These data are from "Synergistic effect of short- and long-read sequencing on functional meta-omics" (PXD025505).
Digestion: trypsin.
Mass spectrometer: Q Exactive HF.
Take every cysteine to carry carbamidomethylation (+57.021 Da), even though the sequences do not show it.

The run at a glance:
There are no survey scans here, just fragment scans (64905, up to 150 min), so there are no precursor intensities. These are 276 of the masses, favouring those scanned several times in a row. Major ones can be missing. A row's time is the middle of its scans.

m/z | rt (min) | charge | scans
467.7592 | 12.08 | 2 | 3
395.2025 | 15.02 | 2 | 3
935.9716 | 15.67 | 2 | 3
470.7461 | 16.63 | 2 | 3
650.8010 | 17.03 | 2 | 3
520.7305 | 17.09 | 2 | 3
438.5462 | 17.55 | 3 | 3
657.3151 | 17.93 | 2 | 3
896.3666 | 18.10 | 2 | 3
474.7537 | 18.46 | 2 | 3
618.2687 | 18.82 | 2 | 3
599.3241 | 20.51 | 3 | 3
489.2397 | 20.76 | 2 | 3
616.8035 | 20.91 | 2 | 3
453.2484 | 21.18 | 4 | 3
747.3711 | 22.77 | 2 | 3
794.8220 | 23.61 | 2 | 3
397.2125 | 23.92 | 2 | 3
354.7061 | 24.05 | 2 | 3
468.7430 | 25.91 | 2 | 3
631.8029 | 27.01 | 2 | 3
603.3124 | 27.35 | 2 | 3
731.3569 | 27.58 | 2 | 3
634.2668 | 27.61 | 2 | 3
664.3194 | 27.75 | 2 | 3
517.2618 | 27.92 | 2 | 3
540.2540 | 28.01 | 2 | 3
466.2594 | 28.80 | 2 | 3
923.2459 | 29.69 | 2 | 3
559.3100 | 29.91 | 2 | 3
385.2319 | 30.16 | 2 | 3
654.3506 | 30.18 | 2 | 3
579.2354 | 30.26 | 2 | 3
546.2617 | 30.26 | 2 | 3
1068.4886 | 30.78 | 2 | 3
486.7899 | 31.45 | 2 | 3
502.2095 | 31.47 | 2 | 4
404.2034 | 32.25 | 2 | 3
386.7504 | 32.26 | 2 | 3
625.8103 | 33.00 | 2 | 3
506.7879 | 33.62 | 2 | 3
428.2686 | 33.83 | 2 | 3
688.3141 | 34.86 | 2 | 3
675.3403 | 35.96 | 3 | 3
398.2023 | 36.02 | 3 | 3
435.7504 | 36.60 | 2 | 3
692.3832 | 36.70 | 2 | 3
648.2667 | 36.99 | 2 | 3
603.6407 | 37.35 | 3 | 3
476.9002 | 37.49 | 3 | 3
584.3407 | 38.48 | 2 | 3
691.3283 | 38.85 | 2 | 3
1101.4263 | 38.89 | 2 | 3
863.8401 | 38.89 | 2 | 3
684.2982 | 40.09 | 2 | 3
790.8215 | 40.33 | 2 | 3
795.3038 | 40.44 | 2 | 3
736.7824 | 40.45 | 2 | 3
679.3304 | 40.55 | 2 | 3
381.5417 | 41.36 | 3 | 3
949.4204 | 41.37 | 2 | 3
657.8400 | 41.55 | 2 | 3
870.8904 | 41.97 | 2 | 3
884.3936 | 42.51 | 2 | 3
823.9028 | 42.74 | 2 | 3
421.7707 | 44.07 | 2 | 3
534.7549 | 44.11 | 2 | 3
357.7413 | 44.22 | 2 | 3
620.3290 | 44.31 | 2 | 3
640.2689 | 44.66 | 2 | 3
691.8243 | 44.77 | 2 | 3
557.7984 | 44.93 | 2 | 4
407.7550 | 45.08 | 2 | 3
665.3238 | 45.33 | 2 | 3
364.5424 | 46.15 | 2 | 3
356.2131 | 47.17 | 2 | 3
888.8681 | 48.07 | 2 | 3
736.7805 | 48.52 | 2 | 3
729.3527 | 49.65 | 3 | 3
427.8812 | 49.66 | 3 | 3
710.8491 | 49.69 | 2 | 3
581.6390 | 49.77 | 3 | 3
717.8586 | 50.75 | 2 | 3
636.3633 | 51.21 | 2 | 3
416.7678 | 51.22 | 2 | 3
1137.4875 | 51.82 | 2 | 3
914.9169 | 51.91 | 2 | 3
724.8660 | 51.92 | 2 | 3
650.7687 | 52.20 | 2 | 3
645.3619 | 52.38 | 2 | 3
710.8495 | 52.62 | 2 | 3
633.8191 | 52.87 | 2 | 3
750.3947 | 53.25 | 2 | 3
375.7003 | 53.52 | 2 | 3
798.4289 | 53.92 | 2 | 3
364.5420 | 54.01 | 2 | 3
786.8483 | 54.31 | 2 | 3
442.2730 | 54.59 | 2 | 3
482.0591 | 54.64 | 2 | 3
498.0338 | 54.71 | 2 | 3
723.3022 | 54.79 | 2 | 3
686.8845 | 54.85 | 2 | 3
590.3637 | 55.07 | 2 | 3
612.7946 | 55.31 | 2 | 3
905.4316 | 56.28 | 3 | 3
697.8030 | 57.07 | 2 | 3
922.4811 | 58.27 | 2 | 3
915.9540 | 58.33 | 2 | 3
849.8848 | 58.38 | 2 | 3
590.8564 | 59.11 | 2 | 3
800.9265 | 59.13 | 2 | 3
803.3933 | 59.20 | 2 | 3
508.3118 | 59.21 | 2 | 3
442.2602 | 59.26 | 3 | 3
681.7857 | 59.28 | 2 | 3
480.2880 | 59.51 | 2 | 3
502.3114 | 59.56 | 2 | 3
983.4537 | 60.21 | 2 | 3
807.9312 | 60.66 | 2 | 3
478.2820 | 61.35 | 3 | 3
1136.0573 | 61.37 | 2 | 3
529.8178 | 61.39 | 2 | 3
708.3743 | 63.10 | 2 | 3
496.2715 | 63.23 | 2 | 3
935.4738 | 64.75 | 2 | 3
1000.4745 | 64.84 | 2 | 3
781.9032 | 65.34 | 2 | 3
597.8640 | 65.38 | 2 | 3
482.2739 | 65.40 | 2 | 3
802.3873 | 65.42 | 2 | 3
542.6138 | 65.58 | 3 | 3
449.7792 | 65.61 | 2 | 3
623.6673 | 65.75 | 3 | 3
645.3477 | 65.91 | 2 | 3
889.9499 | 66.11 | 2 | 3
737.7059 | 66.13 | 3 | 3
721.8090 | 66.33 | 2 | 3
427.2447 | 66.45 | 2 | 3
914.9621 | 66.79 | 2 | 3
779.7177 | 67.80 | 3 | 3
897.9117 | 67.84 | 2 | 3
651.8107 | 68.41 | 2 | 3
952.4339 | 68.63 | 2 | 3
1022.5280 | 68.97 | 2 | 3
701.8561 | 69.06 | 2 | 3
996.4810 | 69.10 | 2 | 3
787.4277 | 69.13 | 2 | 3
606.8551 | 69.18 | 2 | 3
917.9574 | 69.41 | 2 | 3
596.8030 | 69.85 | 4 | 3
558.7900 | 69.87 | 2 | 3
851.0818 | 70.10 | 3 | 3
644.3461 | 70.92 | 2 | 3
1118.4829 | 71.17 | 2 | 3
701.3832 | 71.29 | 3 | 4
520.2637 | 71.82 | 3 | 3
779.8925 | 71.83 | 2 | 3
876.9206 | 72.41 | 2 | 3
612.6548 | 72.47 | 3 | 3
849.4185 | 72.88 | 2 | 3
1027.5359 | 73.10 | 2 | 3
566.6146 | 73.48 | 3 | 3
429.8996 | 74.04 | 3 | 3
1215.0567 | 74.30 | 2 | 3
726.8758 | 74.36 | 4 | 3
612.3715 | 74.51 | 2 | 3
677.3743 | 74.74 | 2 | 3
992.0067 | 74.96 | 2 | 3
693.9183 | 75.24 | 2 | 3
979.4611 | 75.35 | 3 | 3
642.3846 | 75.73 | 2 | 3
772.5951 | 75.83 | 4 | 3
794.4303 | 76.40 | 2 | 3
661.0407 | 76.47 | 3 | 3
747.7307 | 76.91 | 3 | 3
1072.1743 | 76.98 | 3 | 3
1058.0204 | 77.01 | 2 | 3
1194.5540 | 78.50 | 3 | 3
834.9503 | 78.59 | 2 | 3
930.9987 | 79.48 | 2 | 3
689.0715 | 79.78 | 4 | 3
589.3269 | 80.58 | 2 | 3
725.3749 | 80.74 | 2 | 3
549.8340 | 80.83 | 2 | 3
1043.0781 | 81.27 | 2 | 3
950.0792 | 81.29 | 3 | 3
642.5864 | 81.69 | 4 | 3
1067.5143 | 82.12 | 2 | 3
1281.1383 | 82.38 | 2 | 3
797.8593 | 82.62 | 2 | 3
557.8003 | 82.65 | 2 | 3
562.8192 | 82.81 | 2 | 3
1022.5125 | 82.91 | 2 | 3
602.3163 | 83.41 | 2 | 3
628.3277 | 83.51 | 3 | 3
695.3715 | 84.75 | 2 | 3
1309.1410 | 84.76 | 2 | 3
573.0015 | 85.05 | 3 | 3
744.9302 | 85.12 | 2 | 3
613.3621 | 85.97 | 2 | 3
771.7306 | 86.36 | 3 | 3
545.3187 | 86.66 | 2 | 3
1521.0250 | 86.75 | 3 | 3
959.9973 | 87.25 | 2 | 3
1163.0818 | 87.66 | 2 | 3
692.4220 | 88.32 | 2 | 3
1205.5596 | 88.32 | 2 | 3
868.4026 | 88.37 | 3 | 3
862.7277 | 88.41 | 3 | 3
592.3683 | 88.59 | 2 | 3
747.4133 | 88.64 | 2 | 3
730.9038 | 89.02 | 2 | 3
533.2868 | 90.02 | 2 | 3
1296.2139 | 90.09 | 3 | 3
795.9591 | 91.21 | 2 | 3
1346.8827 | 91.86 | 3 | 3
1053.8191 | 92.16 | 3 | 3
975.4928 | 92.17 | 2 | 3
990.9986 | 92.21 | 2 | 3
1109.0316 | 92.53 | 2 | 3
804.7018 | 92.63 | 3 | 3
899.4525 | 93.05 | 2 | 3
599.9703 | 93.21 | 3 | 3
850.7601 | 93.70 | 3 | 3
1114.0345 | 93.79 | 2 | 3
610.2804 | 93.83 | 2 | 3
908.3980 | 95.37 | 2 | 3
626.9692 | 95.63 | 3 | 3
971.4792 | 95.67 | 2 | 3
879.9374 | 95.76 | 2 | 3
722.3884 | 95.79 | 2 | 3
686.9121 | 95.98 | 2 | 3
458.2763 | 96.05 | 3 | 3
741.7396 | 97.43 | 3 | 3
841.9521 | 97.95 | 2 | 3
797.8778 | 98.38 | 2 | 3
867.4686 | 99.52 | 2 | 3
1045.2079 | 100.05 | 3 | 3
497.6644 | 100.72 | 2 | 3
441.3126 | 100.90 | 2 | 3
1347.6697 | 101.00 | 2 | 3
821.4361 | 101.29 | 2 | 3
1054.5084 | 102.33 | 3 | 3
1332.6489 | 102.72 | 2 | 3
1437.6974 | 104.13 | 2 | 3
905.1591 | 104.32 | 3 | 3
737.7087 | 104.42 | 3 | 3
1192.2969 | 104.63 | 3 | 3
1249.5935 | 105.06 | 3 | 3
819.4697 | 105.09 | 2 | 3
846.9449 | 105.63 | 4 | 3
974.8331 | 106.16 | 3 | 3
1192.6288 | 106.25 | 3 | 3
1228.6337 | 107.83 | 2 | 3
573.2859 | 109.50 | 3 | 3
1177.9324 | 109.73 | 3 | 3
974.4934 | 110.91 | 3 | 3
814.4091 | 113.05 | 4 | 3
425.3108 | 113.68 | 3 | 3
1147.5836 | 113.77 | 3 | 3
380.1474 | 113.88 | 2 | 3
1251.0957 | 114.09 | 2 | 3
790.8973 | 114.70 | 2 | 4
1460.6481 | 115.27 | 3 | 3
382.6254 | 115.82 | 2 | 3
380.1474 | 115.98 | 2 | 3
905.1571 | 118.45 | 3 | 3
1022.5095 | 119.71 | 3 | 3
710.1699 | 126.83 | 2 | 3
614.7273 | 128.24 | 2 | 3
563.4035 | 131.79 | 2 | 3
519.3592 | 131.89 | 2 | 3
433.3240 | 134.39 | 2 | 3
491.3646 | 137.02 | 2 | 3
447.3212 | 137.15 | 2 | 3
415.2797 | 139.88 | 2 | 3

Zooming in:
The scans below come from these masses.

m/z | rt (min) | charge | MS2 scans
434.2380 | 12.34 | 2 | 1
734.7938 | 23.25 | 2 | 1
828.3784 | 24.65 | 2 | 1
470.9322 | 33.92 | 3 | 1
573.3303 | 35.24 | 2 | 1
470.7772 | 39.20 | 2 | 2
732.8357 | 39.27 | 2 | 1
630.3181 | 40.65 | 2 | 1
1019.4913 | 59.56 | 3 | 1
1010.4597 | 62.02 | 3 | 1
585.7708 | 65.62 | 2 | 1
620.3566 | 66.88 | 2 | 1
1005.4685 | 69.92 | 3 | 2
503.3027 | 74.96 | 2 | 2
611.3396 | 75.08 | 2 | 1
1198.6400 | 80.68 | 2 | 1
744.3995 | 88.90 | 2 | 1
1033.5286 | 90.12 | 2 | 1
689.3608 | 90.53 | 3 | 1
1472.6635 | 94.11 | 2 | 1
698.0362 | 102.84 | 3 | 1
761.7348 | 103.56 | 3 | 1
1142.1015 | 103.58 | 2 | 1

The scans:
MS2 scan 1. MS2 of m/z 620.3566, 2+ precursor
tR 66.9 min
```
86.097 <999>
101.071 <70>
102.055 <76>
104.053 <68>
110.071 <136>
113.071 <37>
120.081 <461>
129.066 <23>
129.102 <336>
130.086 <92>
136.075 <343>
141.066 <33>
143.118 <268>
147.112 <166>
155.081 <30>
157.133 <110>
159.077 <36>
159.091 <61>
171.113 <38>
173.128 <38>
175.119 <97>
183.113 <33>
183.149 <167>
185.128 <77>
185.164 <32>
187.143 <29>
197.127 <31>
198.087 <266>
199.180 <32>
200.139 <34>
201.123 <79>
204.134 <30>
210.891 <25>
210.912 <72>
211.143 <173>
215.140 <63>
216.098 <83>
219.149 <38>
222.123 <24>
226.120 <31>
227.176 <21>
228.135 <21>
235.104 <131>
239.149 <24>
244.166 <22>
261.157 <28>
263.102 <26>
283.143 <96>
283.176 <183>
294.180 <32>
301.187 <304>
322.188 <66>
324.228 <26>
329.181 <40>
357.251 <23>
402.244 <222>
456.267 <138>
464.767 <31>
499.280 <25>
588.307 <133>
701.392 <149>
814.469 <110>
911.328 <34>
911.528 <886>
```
Ions assigned: y1 +R at 175.119, y4 +GGL at 402.244, y6 +AD at 588.307, y7 +I at 701.392, y8 +L at 814.469, y9 +P at 911.528, y9++ at 456.267, b2 +GT at 159.077, b3 +G at 216.098, b4 +I at 329.181, b2-H2O at 141.066, b3-H2O at 198.087, a4 at 301.187, int. GI-CO at 143.118, int. IA-CO at 157.133, int. GI at 171.113, int. IP-CO at 183.149, int. IA at 185.128, int. LI-CO at 199.180, int. IP at 211.143, int. LI at 227.176, int. GGL at 228.135, int. IPL at 324.228, immonium L/I at 86.097
Sequence: GTGIPLIADGGLR
Confidence in the match: near certain, 99%

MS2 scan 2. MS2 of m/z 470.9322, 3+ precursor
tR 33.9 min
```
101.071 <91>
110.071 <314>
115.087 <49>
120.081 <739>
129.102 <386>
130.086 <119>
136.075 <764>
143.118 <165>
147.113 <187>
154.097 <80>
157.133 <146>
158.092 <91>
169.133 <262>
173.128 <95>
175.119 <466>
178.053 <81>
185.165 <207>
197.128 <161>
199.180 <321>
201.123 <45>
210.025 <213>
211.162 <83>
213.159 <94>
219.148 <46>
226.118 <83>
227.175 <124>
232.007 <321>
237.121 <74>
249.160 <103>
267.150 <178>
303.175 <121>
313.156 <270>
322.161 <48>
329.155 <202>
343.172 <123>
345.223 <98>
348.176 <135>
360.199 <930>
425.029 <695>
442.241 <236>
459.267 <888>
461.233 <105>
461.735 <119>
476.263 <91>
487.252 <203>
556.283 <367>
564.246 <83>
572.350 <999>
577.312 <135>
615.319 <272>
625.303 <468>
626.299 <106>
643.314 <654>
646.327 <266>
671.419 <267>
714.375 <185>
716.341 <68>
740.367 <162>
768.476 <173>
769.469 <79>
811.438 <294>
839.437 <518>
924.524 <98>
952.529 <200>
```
Ions assigned: y1 +R at 175.119, y3 +GA at 303.175, y4 +G at 360.199, y5 +V at 459.267, y6 +L at 572.350, y7 +V at 671.419, y8 +P at 768.476, b3 +RGD at 329.155, b4 +I at 442.241, b5 +N at 556.283, b6 +S at 643.314, b6++ at 322.161, b7 +P at 740.367, b8 +V at 839.437, b9 +L at 952.529, y1-NH3 at 158.092, y4-NH3 at 343.172, b6-H2O at 625.303, b6-H2O++ at 313.156, a6 at 615.319, a8 at 811.438, a9 at 924.524, int. PV-CO at 169.133, int. VL-CO at 185.165, int. PV at 197.128, int. VL at 213.159
Sequence: RGDINSPVLVGGAR
Confidence in the match: near certain, 99%

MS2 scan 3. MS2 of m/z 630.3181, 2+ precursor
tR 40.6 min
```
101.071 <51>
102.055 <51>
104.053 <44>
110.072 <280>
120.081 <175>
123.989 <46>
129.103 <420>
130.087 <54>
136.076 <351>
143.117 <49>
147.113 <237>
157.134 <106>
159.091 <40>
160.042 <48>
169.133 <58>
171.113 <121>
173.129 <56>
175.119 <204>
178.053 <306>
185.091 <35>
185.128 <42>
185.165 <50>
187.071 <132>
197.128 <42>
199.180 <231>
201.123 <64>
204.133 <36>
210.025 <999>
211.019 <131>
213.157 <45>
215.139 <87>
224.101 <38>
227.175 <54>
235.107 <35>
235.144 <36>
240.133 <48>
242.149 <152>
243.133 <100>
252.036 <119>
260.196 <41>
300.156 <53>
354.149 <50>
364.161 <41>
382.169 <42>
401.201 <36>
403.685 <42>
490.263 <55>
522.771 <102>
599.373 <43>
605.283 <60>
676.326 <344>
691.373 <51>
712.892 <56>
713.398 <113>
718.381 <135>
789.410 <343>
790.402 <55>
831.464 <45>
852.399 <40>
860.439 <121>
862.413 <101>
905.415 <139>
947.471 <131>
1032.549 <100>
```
Ions assigned: y1 +R at 175.119, y4 +VTD at 490.263, y5 +D at 605.283, y6 +A at 676.326, y7 +I at 789.410, y8 +A at 860.439, y9 +S at 947.471, y10++ +P at 522.771, b5-H2O at 382.169
Sequence: ASGPSAIADVTDR
Confidence in the match: near certain, 99%

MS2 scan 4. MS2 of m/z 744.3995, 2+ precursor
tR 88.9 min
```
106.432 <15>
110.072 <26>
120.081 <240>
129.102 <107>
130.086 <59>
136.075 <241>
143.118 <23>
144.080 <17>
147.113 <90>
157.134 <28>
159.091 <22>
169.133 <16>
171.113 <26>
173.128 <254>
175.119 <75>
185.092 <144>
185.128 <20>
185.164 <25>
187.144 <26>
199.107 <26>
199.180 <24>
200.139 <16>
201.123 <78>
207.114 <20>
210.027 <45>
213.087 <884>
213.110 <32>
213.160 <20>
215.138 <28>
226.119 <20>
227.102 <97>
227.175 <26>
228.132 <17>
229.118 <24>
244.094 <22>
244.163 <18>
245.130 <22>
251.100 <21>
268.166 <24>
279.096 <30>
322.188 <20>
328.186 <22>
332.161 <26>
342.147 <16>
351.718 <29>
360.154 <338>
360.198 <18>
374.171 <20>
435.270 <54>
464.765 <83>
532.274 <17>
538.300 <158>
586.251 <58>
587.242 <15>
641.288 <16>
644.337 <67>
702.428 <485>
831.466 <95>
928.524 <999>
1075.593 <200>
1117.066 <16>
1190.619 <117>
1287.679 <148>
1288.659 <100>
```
Ions assigned: y1 +R at 175.119, y2 +F at 322.188, y3 +I at 435.270, y6 +PGI at 702.428, y6++ at 351.718, y7 +E at 831.466, y8 +P at 928.524, y8++ at 464.765, y9 +F at 1075.593, y9++ at 538.300, y10 +D at 1190.619, y11 +P at 1287.679, y11++ at 644.337, b2 +SI at 201.123, a2 at 173.128, int. GI-CO at 143.118, int. GI at 171.113, int. PD-CO at 185.092, int. PE-CO at 199.107, int. II-CO at 199.180, int. PD at 213.087, int. PE at 227.102, int. II at 227.175, int. FP at 245.130, int. PGI at 268.166, int. PDF at 360.154, int. FPE at 374.171, int. PDFPE at 586.251, immonium F at 120.081
Sequence: SIPDFPEPGIIFR
Confidence in the match: near certain, 99%

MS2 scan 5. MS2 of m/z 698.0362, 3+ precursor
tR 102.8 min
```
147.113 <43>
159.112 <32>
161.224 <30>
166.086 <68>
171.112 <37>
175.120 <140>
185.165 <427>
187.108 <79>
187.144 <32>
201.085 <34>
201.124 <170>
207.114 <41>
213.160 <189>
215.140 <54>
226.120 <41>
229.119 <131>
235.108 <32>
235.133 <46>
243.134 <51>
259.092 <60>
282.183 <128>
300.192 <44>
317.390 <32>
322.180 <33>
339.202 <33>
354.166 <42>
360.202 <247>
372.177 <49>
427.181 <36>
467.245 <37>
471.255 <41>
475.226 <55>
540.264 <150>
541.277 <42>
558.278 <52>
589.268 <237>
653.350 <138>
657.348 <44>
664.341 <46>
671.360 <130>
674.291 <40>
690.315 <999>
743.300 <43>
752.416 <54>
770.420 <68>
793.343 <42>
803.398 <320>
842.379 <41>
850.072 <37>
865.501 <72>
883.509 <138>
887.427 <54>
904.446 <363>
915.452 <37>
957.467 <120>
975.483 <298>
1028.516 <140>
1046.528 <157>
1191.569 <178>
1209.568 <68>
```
Ions assigned: y1 +R at 175.120, y3 +NA at 360.202, y4 +D at 475.226, y5 +N at 589.268, y6 +T at 690.315, y7 +L at 803.398, y8 +T at 904.446, y9 +A at 975.483, y10 +A at 1046.528, y11 +Y at 1209.568, b2 +VL at 213.160, b3 +S at 300.192, b6 +VEE at 657.348, b7 +L at 770.420, b8 +L at 883.509, y8-NH3 at 887.427, y9-H2O at 957.467, y10-H2O at 1028.516, y11-H2O at 1191.569, b3-H2O at 282.183, b7-H2O at 752.416, b8-H2O at 865.501, a2 at 185.165, int. SV-CO at 159.112, int. SV at 187.108, int. TL-CO at 187.144, int. LS at 201.124, int. YA-CO at 207.114, int. TL at 215.140, int. VE at 229.119, int. YA at 235.108, int. EL at 243.134, int. EE at 259.092, int. EEL-H2O at 354.166, int. EEL at 372.177
Sequence: VLSVEELLYAATLTNDNAR
Confidence in the match: near certain, 99%

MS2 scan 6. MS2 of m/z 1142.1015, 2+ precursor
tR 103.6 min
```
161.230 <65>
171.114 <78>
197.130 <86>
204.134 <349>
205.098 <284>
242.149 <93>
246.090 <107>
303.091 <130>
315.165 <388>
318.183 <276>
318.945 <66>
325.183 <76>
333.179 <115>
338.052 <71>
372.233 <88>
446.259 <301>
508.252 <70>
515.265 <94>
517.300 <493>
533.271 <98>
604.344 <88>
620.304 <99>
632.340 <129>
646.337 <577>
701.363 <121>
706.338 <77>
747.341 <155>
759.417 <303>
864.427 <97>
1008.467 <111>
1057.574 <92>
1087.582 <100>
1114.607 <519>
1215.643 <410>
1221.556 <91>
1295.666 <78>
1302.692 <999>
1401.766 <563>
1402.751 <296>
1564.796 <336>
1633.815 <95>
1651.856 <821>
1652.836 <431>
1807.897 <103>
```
Ions assigned: y2 +GK at 204.134, y3 +E at 333.179, y4 +I at 446.259, y5 +A at 517.300, y6 +E at 646.337, y7 +L at 759.417, y11 at 1057.574, y12 +G at 1114.607, y13 +T at 1215.643, y14 +S at 1302.692, y15 +V at 1401.766, y16 +Y at 1564.796, y17 +S at 1651.856, b2 +FG at 205.098, b3 +L at 318.183, b6 +ASG at 533.271, b7 +V at 632.340, y3-H2O at 315.165, y17-H2O at 1633.815, b6-H2O at 515.265, b8-H2O at 701.363, b9-H2O at 864.427, a7 at 604.344, int. GL at 171.114, int. GLA at 242.149
Sequence: FGLASGVSYVSTGGGALLEAIEGK
Confidence in the match: near certain, 99%

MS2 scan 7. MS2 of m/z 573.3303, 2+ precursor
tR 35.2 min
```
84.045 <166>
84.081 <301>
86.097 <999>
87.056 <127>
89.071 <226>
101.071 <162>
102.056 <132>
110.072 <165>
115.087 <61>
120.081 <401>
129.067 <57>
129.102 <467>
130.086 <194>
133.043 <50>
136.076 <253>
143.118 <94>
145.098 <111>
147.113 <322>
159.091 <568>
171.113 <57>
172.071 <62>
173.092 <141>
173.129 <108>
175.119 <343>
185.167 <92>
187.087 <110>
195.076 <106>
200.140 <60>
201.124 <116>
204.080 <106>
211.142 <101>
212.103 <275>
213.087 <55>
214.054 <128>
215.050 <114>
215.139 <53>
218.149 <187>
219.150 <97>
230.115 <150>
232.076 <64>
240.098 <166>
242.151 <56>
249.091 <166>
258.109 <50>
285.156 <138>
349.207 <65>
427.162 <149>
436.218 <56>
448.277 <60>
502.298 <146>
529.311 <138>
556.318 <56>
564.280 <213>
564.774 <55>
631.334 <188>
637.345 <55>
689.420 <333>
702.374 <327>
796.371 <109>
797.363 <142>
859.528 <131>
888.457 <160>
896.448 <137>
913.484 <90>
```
Ions assigned: y1 +K at 147.113, y3 +TT at 349.207, y4 +V at 448.277, y6 +IQ at 689.420, y8 +GI at 859.528, b2 +AT at 173.092, y1-H2O at 129.102, y1-NH3 at 130.086, a2 at 145.098, int. NGI at 285.156, immonium Q-NH3 at 84.045, immonium K-NH3 at 84.081, immonium L/I at 86.097, immonium N at 87.056, immonium Q at 101.071
Sequence: ATNGIIQVTTK
Confidence in the match: near certain, 99%

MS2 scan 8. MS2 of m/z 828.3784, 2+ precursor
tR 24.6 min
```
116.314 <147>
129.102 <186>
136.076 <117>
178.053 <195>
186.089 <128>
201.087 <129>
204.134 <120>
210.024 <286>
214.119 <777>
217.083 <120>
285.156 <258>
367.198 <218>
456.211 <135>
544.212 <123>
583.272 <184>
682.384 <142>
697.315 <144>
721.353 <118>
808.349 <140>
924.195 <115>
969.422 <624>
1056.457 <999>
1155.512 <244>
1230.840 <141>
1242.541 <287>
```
Ions assigned: y2 +GK at 204.134, y3 +Y at 367.198, y5 +SE at 583.272, y6 +N at 697.315, y9 +GSQ at 969.422, y10 +S at 1056.457, y11 +V at 1155.512, b2 +VN at 214.119, b3 +A at 285.156, y1-H2O at 129.102, y7-NH3 at 808.349, int. NA at 186.089, int. AE at 201.087, int. ES at 217.083, immonium Y at 136.076
Sequence: VNAESVSGSQNSEYGK
Confidence in the match: near certain, 99%

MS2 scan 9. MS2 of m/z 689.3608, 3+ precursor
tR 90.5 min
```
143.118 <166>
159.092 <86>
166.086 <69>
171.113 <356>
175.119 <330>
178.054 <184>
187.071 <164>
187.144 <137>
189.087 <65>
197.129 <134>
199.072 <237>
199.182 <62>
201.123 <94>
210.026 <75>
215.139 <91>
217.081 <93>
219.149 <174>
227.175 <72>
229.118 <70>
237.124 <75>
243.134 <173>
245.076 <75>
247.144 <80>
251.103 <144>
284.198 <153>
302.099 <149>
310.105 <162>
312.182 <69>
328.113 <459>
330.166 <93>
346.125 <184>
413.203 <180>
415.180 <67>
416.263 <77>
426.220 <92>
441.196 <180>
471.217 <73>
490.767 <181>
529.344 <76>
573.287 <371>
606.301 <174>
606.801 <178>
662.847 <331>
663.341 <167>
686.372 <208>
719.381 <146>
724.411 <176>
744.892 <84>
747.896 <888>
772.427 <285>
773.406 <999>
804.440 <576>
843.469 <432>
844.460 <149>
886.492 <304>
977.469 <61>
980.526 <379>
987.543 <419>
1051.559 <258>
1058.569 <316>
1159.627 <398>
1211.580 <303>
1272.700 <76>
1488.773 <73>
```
Ions assigned: y1 +R at 175.119, y3 +LQ at 416.263, y4 +I at 529.344, y6 +NE at 772.427, y7 +A at 843.469, y8 +H at 980.526, y8++ at 490.767, y9 +A at 1051.559, y10 +C at 1211.580, y10++ at 606.301, y11++ +L at 662.847, y12++ +L at 719.381, y13++ +G at 747.896, y14++ +L at 804.440, b2 +ES at 217.081, b3 +E at 346.125, b2-H2O at 199.072, b3-H2O at 328.113, b4-H2O at 441.196, a2 at 189.087, int. LG-CO at 143.118, int. LG at 171.113, int. LL-CO at 199.182, int. EL-CO at 215.139, int. LL at 227.175, int. EL at 243.134, int. LLG at 284.198, int. SEL at 330.166, y10++ 13C at 606.801
Sequence: ESELLGLLCAHANEILQR
Confidence in the match: near certain, 99%

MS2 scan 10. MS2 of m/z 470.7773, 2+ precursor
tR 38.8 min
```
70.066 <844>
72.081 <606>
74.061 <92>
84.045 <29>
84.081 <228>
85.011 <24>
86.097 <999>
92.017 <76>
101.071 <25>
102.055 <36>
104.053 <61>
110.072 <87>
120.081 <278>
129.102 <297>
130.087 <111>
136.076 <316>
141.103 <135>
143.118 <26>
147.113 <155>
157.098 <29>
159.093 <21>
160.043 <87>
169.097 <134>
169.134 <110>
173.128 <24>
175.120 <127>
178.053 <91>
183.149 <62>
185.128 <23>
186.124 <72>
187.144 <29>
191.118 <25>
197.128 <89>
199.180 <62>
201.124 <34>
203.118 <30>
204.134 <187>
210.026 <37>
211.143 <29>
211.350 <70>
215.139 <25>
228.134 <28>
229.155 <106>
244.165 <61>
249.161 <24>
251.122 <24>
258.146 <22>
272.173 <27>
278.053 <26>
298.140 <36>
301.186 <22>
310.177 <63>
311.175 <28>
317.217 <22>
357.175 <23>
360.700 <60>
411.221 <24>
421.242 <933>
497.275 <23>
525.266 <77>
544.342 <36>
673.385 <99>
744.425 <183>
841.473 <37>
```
Ions assigned: y1 +K at 147.113, y2 +G at 204.134, y3 +I at 317.217, b2 +AP at 169.097, b3 +E at 298.140, b5 +NL at 525.266, y1-H2O at 129.102, y1-NH3 at 130.087, y2-H2O at 186.124, a2 at 141.103, int. NL at 228.134, int. ENL at 357.175, immonium P at 70.066, immonium V at 72.081, immonium E-H2O at 84.045, immonium K-NH3 at 84.081, immonium L/I at 86.097, immonium E at 102.055
Sequence: APENLVIGK
Confidence in the match: likely, 65%
Alternative assignments: none of these - long shot, 35%

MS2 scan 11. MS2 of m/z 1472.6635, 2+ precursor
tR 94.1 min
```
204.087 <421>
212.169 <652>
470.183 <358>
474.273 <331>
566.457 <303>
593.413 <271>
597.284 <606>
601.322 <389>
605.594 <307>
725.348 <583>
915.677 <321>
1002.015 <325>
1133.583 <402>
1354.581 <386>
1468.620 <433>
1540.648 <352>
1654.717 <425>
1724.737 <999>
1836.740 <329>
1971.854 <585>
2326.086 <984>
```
Ions assigned: y5 at 597.284, y7 +GA at 725.348, y12 at 1354.581, y13 +N at 1468.620, y16 +ANA at 1724.737
Sequence: MDGDSLPVSAFVANANGEWEQGASAYEK with an M+1 precursor
Confidence in the match: toss-up, 60%
Alternative assignments: none of these - toss-up, 40%

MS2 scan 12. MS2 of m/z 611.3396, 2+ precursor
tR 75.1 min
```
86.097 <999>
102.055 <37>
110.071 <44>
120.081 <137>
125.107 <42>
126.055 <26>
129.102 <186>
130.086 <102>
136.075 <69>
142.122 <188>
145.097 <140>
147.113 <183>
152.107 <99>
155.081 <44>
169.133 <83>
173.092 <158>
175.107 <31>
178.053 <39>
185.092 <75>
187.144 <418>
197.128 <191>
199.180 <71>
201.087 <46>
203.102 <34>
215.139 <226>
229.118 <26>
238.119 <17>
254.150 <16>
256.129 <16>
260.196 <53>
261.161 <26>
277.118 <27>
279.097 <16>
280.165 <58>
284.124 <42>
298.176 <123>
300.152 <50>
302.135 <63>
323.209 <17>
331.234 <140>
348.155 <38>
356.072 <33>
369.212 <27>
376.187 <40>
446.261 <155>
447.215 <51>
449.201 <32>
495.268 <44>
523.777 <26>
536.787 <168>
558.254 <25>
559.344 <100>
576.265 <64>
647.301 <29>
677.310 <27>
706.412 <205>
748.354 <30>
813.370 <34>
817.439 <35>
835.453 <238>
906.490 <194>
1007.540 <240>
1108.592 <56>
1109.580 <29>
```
Ions assigned: y1 +K at 147.113, y2 +I at 260.196, y3 +A at 331.234, y4 +D at 446.261, y5 +I at 559.344, y6 +F at 706.412, y7 +E at 835.453, y8 +A at 906.490, y9 +T at 1007.540, y10 +T at 1108.592, b2 +LT at 215.139, y1-H2O at 129.102, y1-NH3 at 130.086, y7-H2O at 817.439, y9-H2O++ at 495.268, b2-H2O at 197.128, b3-H2O at 298.176, b4-H2O at 369.212, a2 at 187.144, int. TA-CO at 145.097, int. TA-H2O at 155.081, int. TA at 173.092, int. TT-CO at 175.107, int. TT-H2O at 185.092, int. AE at 201.087, int. TT at 203.102, int. ID at 229.118, int. FI at 261.161, int. EF at 277.118, int. TAE-H2O at 284.124, int. TAE at 302.135, int. AEF at 348.155, int. FID at 376.187, int. TAEF at 449.201, immonium L/I at 86.097, immonium E at 102.055, immonium F at 120.081
Sequence: LTTAEFIDAIK
Confidence in the match: near certain, 99%

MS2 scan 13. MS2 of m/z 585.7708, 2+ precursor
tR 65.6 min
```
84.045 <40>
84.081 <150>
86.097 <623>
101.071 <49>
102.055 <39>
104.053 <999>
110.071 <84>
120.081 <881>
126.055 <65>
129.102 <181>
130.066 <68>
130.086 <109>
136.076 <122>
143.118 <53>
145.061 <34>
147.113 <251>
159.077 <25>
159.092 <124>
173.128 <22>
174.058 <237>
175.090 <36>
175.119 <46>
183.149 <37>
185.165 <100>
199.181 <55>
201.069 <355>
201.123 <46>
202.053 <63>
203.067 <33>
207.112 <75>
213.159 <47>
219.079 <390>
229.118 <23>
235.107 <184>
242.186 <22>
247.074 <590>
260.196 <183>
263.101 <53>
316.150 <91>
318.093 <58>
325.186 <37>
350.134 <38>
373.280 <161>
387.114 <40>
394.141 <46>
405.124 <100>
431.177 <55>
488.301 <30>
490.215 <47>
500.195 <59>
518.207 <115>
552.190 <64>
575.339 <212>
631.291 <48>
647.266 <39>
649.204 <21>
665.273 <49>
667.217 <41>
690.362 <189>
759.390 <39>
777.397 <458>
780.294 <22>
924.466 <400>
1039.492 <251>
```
Ions assigned: y1 +K at 147.113, y2 +L at 260.196, y3 +L at 373.280, y5 +SD at 575.339, y6 +D at 690.362, y7 +S at 777.397, y8 +F at 924.466, y9 +D at 1039.492, b2 +MD at 247.074, b3 +F at 394.141, y1-H2O at 129.102, y1-NH3 at 130.086, y2-H2O at 242.186, y7-H2O at 759.390, a2 at 219.079, int. DL-CO at 201.123, int. SD at 203.067, int. FS-CO at 207.112, int. DL at 229.118, int. FS at 235.107, int. DF at 263.101, int. SDL at 316.150, int. DSD at 318.093, int. DFS at 350.134, int. SDSD at 405.124, int. DSDL at 431.177, immonium K-NH3 at 84.081, immonium L/I at 86.097, immonium M at 104.053, immonium F at 120.081
Sequence: MDFSDSDLLK
Confidence in the match: near certain, 99%

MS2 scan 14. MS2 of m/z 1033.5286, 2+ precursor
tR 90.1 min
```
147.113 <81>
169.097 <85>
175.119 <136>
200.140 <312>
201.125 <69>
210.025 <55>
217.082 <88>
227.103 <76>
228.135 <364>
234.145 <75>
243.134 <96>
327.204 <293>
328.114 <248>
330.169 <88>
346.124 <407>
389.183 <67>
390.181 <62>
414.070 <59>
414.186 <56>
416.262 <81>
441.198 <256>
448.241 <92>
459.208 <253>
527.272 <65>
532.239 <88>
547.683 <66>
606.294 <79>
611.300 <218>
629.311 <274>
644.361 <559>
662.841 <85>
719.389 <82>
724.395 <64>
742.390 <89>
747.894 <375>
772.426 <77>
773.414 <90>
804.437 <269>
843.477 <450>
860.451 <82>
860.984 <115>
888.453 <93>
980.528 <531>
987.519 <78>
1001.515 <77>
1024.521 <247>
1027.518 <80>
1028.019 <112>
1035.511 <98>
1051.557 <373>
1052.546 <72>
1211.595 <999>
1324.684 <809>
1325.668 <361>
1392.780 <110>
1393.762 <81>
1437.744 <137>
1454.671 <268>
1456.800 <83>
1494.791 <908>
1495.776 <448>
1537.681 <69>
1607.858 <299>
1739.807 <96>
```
The same neutral mass as scan 9, at another charge and at about the same time. Shared peaks include scan 9's y8, y9, y10, y10++, y11++, y12++, y13++ and y14++.
Ions assigned: y1 +R at 175.119, y3 +LQ at 416.262, y6 +NEI at 772.426, y7 +A at 843.477, y8 +H at 980.528, y9 +A at 1051.557, y10 +C at 1211.595, y10++ at 606.294, y11 +L at 1324.684, y11++ at 662.841, y12 +L at 1437.744, y12++ at 719.389, y13 +G at 1494.791, y13++ at 747.894, y14 +L at 1607.858, y14++ at 804.437, y15++ +L at 860.984, b2 +ES at 217.082, b3 +E at 346.124, b4 +L at 459.208, b6 +LG at 629.311, b7 +L at 742.390, b3-H2O at 328.114, b4-H2O at 441.198, b6-H2O at 611.300, b7-H2O at 724.395, p-H2O++ at 1024.521, int. EL at 243.134, int. SEL at 330.169
Sequence: ESELLGLLCAHANEILQR
Confidence in the match: very likely, 90%

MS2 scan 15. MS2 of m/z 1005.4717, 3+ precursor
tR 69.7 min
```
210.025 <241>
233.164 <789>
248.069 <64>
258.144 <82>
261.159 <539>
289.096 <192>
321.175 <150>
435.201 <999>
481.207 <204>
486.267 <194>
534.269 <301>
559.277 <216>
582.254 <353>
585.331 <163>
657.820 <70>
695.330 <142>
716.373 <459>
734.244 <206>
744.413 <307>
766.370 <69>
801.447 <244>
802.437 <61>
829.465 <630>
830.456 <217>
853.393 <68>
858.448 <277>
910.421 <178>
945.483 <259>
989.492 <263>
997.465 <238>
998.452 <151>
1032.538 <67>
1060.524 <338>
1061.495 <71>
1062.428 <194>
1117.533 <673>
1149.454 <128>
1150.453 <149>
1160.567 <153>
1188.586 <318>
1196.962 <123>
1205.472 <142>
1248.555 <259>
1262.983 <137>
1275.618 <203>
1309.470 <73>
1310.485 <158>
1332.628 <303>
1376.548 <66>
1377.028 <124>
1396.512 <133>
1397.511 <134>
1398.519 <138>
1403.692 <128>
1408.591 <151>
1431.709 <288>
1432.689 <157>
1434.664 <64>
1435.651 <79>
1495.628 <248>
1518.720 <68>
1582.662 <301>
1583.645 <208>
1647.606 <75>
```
Ions assigned: y3 +CQK at 435.201, y4 +V at 534.269, y6 +PL at 744.413, y8 +GG at 858.448, y9 +S at 945.483, y12 +MGD at 1248.555, y13 +C at 1408.591, y14 +S at 1495.628, y15 +S at 1582.662, b4 at 486.267, b5 +V at 585.331, b6 +M at 716.373, b7 +I at 829.465, b8 +C at 989.492, b9 +A at 1060.524, b10 +G at 1117.533, b10++ at 559.277, b11 +A at 1188.586, b12 +S at 1275.618, b13 +G at 1332.628, b14 +V at 1431.709, b15 +S at 1518.720, y2-NH3 at 258.144, b13-H2O++ at 657.820, int. SC at 248.069, int. CQ at 289.096
Sequence: RITDVMICAGASGVSSCMGDSGGPLVCQK with an M+1 precursor
Confidence in the match: very likely, 90%

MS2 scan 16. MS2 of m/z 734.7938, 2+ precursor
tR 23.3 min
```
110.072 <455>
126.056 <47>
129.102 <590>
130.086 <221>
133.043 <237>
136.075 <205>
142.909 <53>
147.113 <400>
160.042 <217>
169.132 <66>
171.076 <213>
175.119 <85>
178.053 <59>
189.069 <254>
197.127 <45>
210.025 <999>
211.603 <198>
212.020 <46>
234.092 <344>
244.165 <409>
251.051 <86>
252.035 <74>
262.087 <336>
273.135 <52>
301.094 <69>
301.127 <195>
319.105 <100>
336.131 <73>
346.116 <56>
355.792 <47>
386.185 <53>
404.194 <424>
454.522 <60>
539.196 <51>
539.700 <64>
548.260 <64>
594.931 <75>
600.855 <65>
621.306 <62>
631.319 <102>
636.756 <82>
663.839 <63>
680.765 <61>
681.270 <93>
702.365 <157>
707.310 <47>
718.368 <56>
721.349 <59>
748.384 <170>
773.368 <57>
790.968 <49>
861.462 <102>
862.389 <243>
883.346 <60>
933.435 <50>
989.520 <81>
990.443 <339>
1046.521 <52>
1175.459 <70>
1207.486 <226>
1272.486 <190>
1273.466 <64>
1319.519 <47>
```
Ions assigned: y1 +K at 147.113, y2 +P at 244.165, y3 +C at 404.194, y5 +NI at 631.319, y6 +A at 702.365, y7 +C at 862.389, y8 +A at 933.435, y9 +G at 990.443, y11 +GC at 1207.486, b2 +CT at 262.087, b3 +G at 319.105, y1-H2O at 129.102, y1-NH3 at 130.086, y3-H2O at 386.185, b3-H2O at 301.094, a1 at 133.043, a2 at 234.092, int. CAN at 346.116
Sequence: CTGCGACANICPK
Confidence in the match: near certain, 99%

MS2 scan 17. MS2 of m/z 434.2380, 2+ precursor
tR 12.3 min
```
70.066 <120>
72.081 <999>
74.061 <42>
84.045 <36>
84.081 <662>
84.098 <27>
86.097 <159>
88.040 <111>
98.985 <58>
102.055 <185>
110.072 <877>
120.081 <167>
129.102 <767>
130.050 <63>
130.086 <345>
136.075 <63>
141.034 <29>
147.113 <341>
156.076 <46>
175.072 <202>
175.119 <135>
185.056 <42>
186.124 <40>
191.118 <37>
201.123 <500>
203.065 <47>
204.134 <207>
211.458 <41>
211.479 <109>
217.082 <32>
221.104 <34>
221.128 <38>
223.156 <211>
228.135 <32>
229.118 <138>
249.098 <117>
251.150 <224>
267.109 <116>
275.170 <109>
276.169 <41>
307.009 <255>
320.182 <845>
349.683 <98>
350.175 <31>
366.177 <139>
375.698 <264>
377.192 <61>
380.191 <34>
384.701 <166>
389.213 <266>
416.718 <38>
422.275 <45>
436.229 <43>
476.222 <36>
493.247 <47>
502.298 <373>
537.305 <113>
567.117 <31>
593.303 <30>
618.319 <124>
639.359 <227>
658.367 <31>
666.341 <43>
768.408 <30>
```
Ions assigned: y1 +K at 147.113, y2 +G at 204.134, y3 +A at 275.170, y4 +N at 389.213, y5 +L at 502.298, y6 +H at 639.359, y6++ at 320.182, y7++ +E at 384.701, b2 +VE at 229.118, b3 +H at 366.177, b5 +LN at 593.303, y1-H2O at 129.102, y1-NH3 at 130.086, y2-H2O at 186.124, y7-H2O++ at 375.698, a2 at 201.123, int. HL-CO at 223.156, int. LN at 228.135, int. EH-H2O at 249.098, int. HL at 251.150, int. EH at 267.109, int. EHL at 380.191, int. HLNA at 436.229, immonium V at 72.081, immonium E-H2O at 84.045, immonium K-NH3 at 84.081, immonium L/I at 86.097, immonium E at 102.055, immonium H at 110.072
Sequence: VEHLNAGK
Confidence in the match: near certain, 99%

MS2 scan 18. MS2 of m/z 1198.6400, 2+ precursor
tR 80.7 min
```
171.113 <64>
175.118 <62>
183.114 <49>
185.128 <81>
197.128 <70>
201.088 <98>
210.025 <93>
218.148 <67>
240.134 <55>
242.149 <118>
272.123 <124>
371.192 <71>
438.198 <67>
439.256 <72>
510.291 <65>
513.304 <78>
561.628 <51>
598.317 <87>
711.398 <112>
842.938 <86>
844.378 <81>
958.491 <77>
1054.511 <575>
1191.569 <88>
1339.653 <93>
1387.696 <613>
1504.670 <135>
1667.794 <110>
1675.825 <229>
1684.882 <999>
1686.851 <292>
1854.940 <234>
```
Ions assigned: y7 at 844.378, y9 +PI at 1054.511, y10 +H at 1191.569, y12 +PV at 1387.696, y15 +PSI at 1684.882, y15++ at 842.938, y17 +GL at 1854.940, b2 +GI at 171.113, b3 +A at 242.149, b4 +E at 371.192, b7 +AVG at 598.317, b8 +L at 711.398, int. IA at 185.128, int. PV at 197.128, int. AE at 201.088, int. AEA at 272.123
Sequence: GIAEAVGLPSIPVHPIGYYDAQK with an M+1 precursor
Confidence in the match: very likely, 90%

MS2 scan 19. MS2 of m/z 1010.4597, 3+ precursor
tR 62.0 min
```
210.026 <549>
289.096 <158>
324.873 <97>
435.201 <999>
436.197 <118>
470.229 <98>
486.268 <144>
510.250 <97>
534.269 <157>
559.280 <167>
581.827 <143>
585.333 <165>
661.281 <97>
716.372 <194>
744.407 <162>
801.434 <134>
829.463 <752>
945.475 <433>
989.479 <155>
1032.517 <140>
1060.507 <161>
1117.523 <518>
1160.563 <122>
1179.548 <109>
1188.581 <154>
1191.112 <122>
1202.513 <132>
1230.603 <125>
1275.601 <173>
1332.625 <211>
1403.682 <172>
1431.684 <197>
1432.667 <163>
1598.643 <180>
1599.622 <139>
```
Ions assigned: y3 +CQK at 435.201, y4 +V at 534.269, y6 +PL at 744.407, y7 +G at 801.434, y9 +SG at 945.475, y11 +GD at 1117.523, y15 at 1598.643, b4 at 486.268, b5 +V at 585.333, b6 +M at 716.372, b7 +I at 829.463, b8 +C at 989.479, b9 +A at 1060.507, b10++ +G at 559.280, b11 +A at 1188.581, b12 +S at 1275.601, b13 +G at 1332.625, b14 +V at 1431.684, int. CQ at 289.096
Sequence: RITDVMICAGASGVSSCM[Oxidation]GDSGGPLVCQK
Confidence in the match: near certain, 99%

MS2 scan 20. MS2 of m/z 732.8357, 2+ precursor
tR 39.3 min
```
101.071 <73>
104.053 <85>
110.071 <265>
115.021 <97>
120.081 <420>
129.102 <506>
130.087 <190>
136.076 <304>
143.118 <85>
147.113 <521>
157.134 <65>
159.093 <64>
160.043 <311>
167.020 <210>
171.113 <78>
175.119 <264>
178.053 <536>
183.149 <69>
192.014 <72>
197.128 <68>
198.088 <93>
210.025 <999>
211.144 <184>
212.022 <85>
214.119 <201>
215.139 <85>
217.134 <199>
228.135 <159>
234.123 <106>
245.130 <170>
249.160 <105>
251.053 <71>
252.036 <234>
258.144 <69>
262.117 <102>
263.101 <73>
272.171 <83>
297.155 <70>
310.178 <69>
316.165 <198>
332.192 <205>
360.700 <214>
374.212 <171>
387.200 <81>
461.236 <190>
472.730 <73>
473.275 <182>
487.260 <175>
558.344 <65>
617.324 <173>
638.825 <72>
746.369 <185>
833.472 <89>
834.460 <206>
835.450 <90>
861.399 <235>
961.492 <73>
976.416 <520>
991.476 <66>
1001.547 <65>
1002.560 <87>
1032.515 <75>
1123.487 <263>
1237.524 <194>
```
Ions assigned: y1 +K at 147.113, y3 +GQ at 332.192, y4 +E at 461.236, y6 +GV at 617.324, y7 +E at 746.369, y8 +D at 861.399, y9 +D at 976.416, y10 +F at 1123.487, y11 +N at 1237.524, b3 +GAV at 228.135, y1-H2O at 129.102, y1-NH3 at 130.087, y2-NH3 at 258.144, a2 at 101.071, immonium F at 120.081
Sequence: GAVNFDDEGVEGQK
Confidence in the match: near certain, 99%

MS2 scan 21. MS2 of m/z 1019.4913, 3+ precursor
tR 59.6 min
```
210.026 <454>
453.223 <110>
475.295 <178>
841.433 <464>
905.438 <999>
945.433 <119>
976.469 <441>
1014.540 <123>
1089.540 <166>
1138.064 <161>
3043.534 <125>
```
Ions assigned: y4 at 475.295, y8 at 905.438, y8++ at 453.223, y9 +A at 976.469, y10 +L at 1089.540, b9 at 1014.540, y8-CH4SO at 841.433
Sequence: TLTKDDQVISAASCTTNCLAPM[Oxidation]ADTLNK with an M+1 precursor
Confidence in the match: toss-up, 55%
Alternative assignments: none of these - toss-up, 45%

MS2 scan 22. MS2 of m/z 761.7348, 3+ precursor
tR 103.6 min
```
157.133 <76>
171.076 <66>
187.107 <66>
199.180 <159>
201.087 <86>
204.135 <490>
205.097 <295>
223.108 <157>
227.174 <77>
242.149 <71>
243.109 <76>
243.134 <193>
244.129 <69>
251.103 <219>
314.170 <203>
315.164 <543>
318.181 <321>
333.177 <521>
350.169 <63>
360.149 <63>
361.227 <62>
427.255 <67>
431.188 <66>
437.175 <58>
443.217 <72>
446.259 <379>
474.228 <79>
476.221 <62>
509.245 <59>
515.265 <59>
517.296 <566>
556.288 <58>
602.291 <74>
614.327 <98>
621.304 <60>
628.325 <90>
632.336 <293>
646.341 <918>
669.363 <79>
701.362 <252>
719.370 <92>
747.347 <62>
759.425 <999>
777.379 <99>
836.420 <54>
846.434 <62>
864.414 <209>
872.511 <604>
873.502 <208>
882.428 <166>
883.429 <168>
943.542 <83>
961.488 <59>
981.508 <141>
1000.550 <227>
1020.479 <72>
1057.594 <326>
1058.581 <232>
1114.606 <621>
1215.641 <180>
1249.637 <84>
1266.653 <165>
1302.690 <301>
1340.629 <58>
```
Same neutral mass as scan 6, in a different charge state and at about the same time. Shared peaks include that scan's y4, y5, y6, y7, y11, y12, y13 and y14.
Ions assigned: y2 +GK at 204.135, y3 +E at 333.177, y4 +I at 446.259, y5 +A at 517.296, y6 +E at 646.341, y7 +L at 759.425, y8 +L at 872.511, y9 +A at 943.542, y10 +G at 1000.550, y11 +G at 1057.594, y12 +G at 1114.606, y13 +T at 1215.641, y14 +S at 1302.690, b2 +FG at 205.097, b3 +L at 318.181, b7 at 632.336, b8 +S at 719.370, b9 +Y at 882.428, b10 +V at 981.508, b15 at 1340.629, y2-NH3 at 187.107, y3-H2O at 315.164, y6-H2O at 628.325, b6-H2O at 515.265, b7-H2O at 614.327, b8-H2O at 701.362, b9-H2O at 864.414, int. LL-CO at 199.180, int. EA at 201.087, int. SY-CO at 223.108, int. LL at 227.174, int. GLA at 242.149, int. GGGA at 243.109, int. LE at 243.134, int. SGV at 244.129, int. SY at 251.103, int. LEA at 314.170, int. VSY at 350.169, int. ALLE at 427.255, int. EAIE at 443.217, b9 13C at 883.429
Sequence: FGLASGVSYVSTGGGALLEAIEGK
Confidence in the match: near certain, 99%

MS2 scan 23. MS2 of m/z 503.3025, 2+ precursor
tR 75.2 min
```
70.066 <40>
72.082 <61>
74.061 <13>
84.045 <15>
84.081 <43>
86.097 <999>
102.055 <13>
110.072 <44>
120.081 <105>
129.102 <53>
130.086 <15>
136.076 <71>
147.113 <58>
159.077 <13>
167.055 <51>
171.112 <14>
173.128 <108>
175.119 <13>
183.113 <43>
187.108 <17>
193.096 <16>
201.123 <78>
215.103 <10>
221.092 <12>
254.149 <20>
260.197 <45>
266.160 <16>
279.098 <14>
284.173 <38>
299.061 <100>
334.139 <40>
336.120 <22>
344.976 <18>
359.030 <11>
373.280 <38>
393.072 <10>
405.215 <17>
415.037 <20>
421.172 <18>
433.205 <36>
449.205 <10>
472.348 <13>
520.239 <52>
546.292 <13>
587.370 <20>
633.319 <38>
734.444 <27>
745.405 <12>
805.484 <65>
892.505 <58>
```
Ions assigned: y1 +K at 147.113, y2 +L at 260.197, y3 +I at 373.280, y4 +V at 472.348, y5 +D at 587.370, y6 +F at 734.444, y7 +A at 805.484, y8 +S at 892.505, b2 +IS at 201.123, b6 at 633.319, y1-H2O at 129.102, y1-NH3 at 130.086, b2-H2O at 183.113, b3-H2O at 254.149, a2 at 173.128, int. SA at 159.077, int. DV-CO at 187.108, int. DV at 215.103, int. AFD at 334.139, int. SAFD at 421.172, int. AFDV at 433.205, immonium V at 72.082, immonium K-NH3 at 84.081, immonium L/I at 86.097, immonium F at 120.081
Sequence: ISAFDVILK
Confidence in the match: near certain, 99%

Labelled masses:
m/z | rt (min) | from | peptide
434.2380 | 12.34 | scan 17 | VEHLNAGK
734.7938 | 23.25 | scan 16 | CTGCGACANICPK
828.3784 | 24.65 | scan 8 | VNAESVSGSQNSEYGK
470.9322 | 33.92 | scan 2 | RGDINSPVLVGGAR
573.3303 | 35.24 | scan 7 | ATNGIIQVTTK
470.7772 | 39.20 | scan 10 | APENLVIGK (uncertain)
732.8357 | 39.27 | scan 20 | GAVNFDDEGVEGQK
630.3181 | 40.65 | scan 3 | ASGPSAIADVTDR
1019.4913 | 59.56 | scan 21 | TLTKDDQVISAASCTTNCLAPM[Oxidation]ADTLNK with an M+1 precursor (uncertain)
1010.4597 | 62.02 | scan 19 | RITDVMICAGASGVSSCM[Oxidation]GDSGGPLVCQK
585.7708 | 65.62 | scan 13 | MDFSDSDLLK
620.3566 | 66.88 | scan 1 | GTGIPLIADGGLR
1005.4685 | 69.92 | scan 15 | RITDVMICAGASGVSSCMGDSGGPLVCQK with an M+1 precursor
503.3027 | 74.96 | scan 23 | ISAFDVILK
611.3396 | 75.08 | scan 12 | LTTAEFIDAIK
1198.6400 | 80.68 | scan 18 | GIAEAVGLPSIPVHPIGYYDAQK with an M+1 precursor
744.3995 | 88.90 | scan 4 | SIPDFPEPGIIFR
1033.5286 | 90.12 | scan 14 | ESELLGLLCAHANEILQR
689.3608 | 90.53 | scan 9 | ESELLGLLCAHANEILQR
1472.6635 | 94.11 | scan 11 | MDGDSLPVSAFVANANGEWEQGASAYEK with an M+1 precursor (uncertain)
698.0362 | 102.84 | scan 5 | VLSVEELLYAATLTNDNAR
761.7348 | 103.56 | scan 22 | FGLASGVSYVSTGGGALLEAIEGK
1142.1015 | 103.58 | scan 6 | FGLASGVSYVSTGGGALLEAIEGK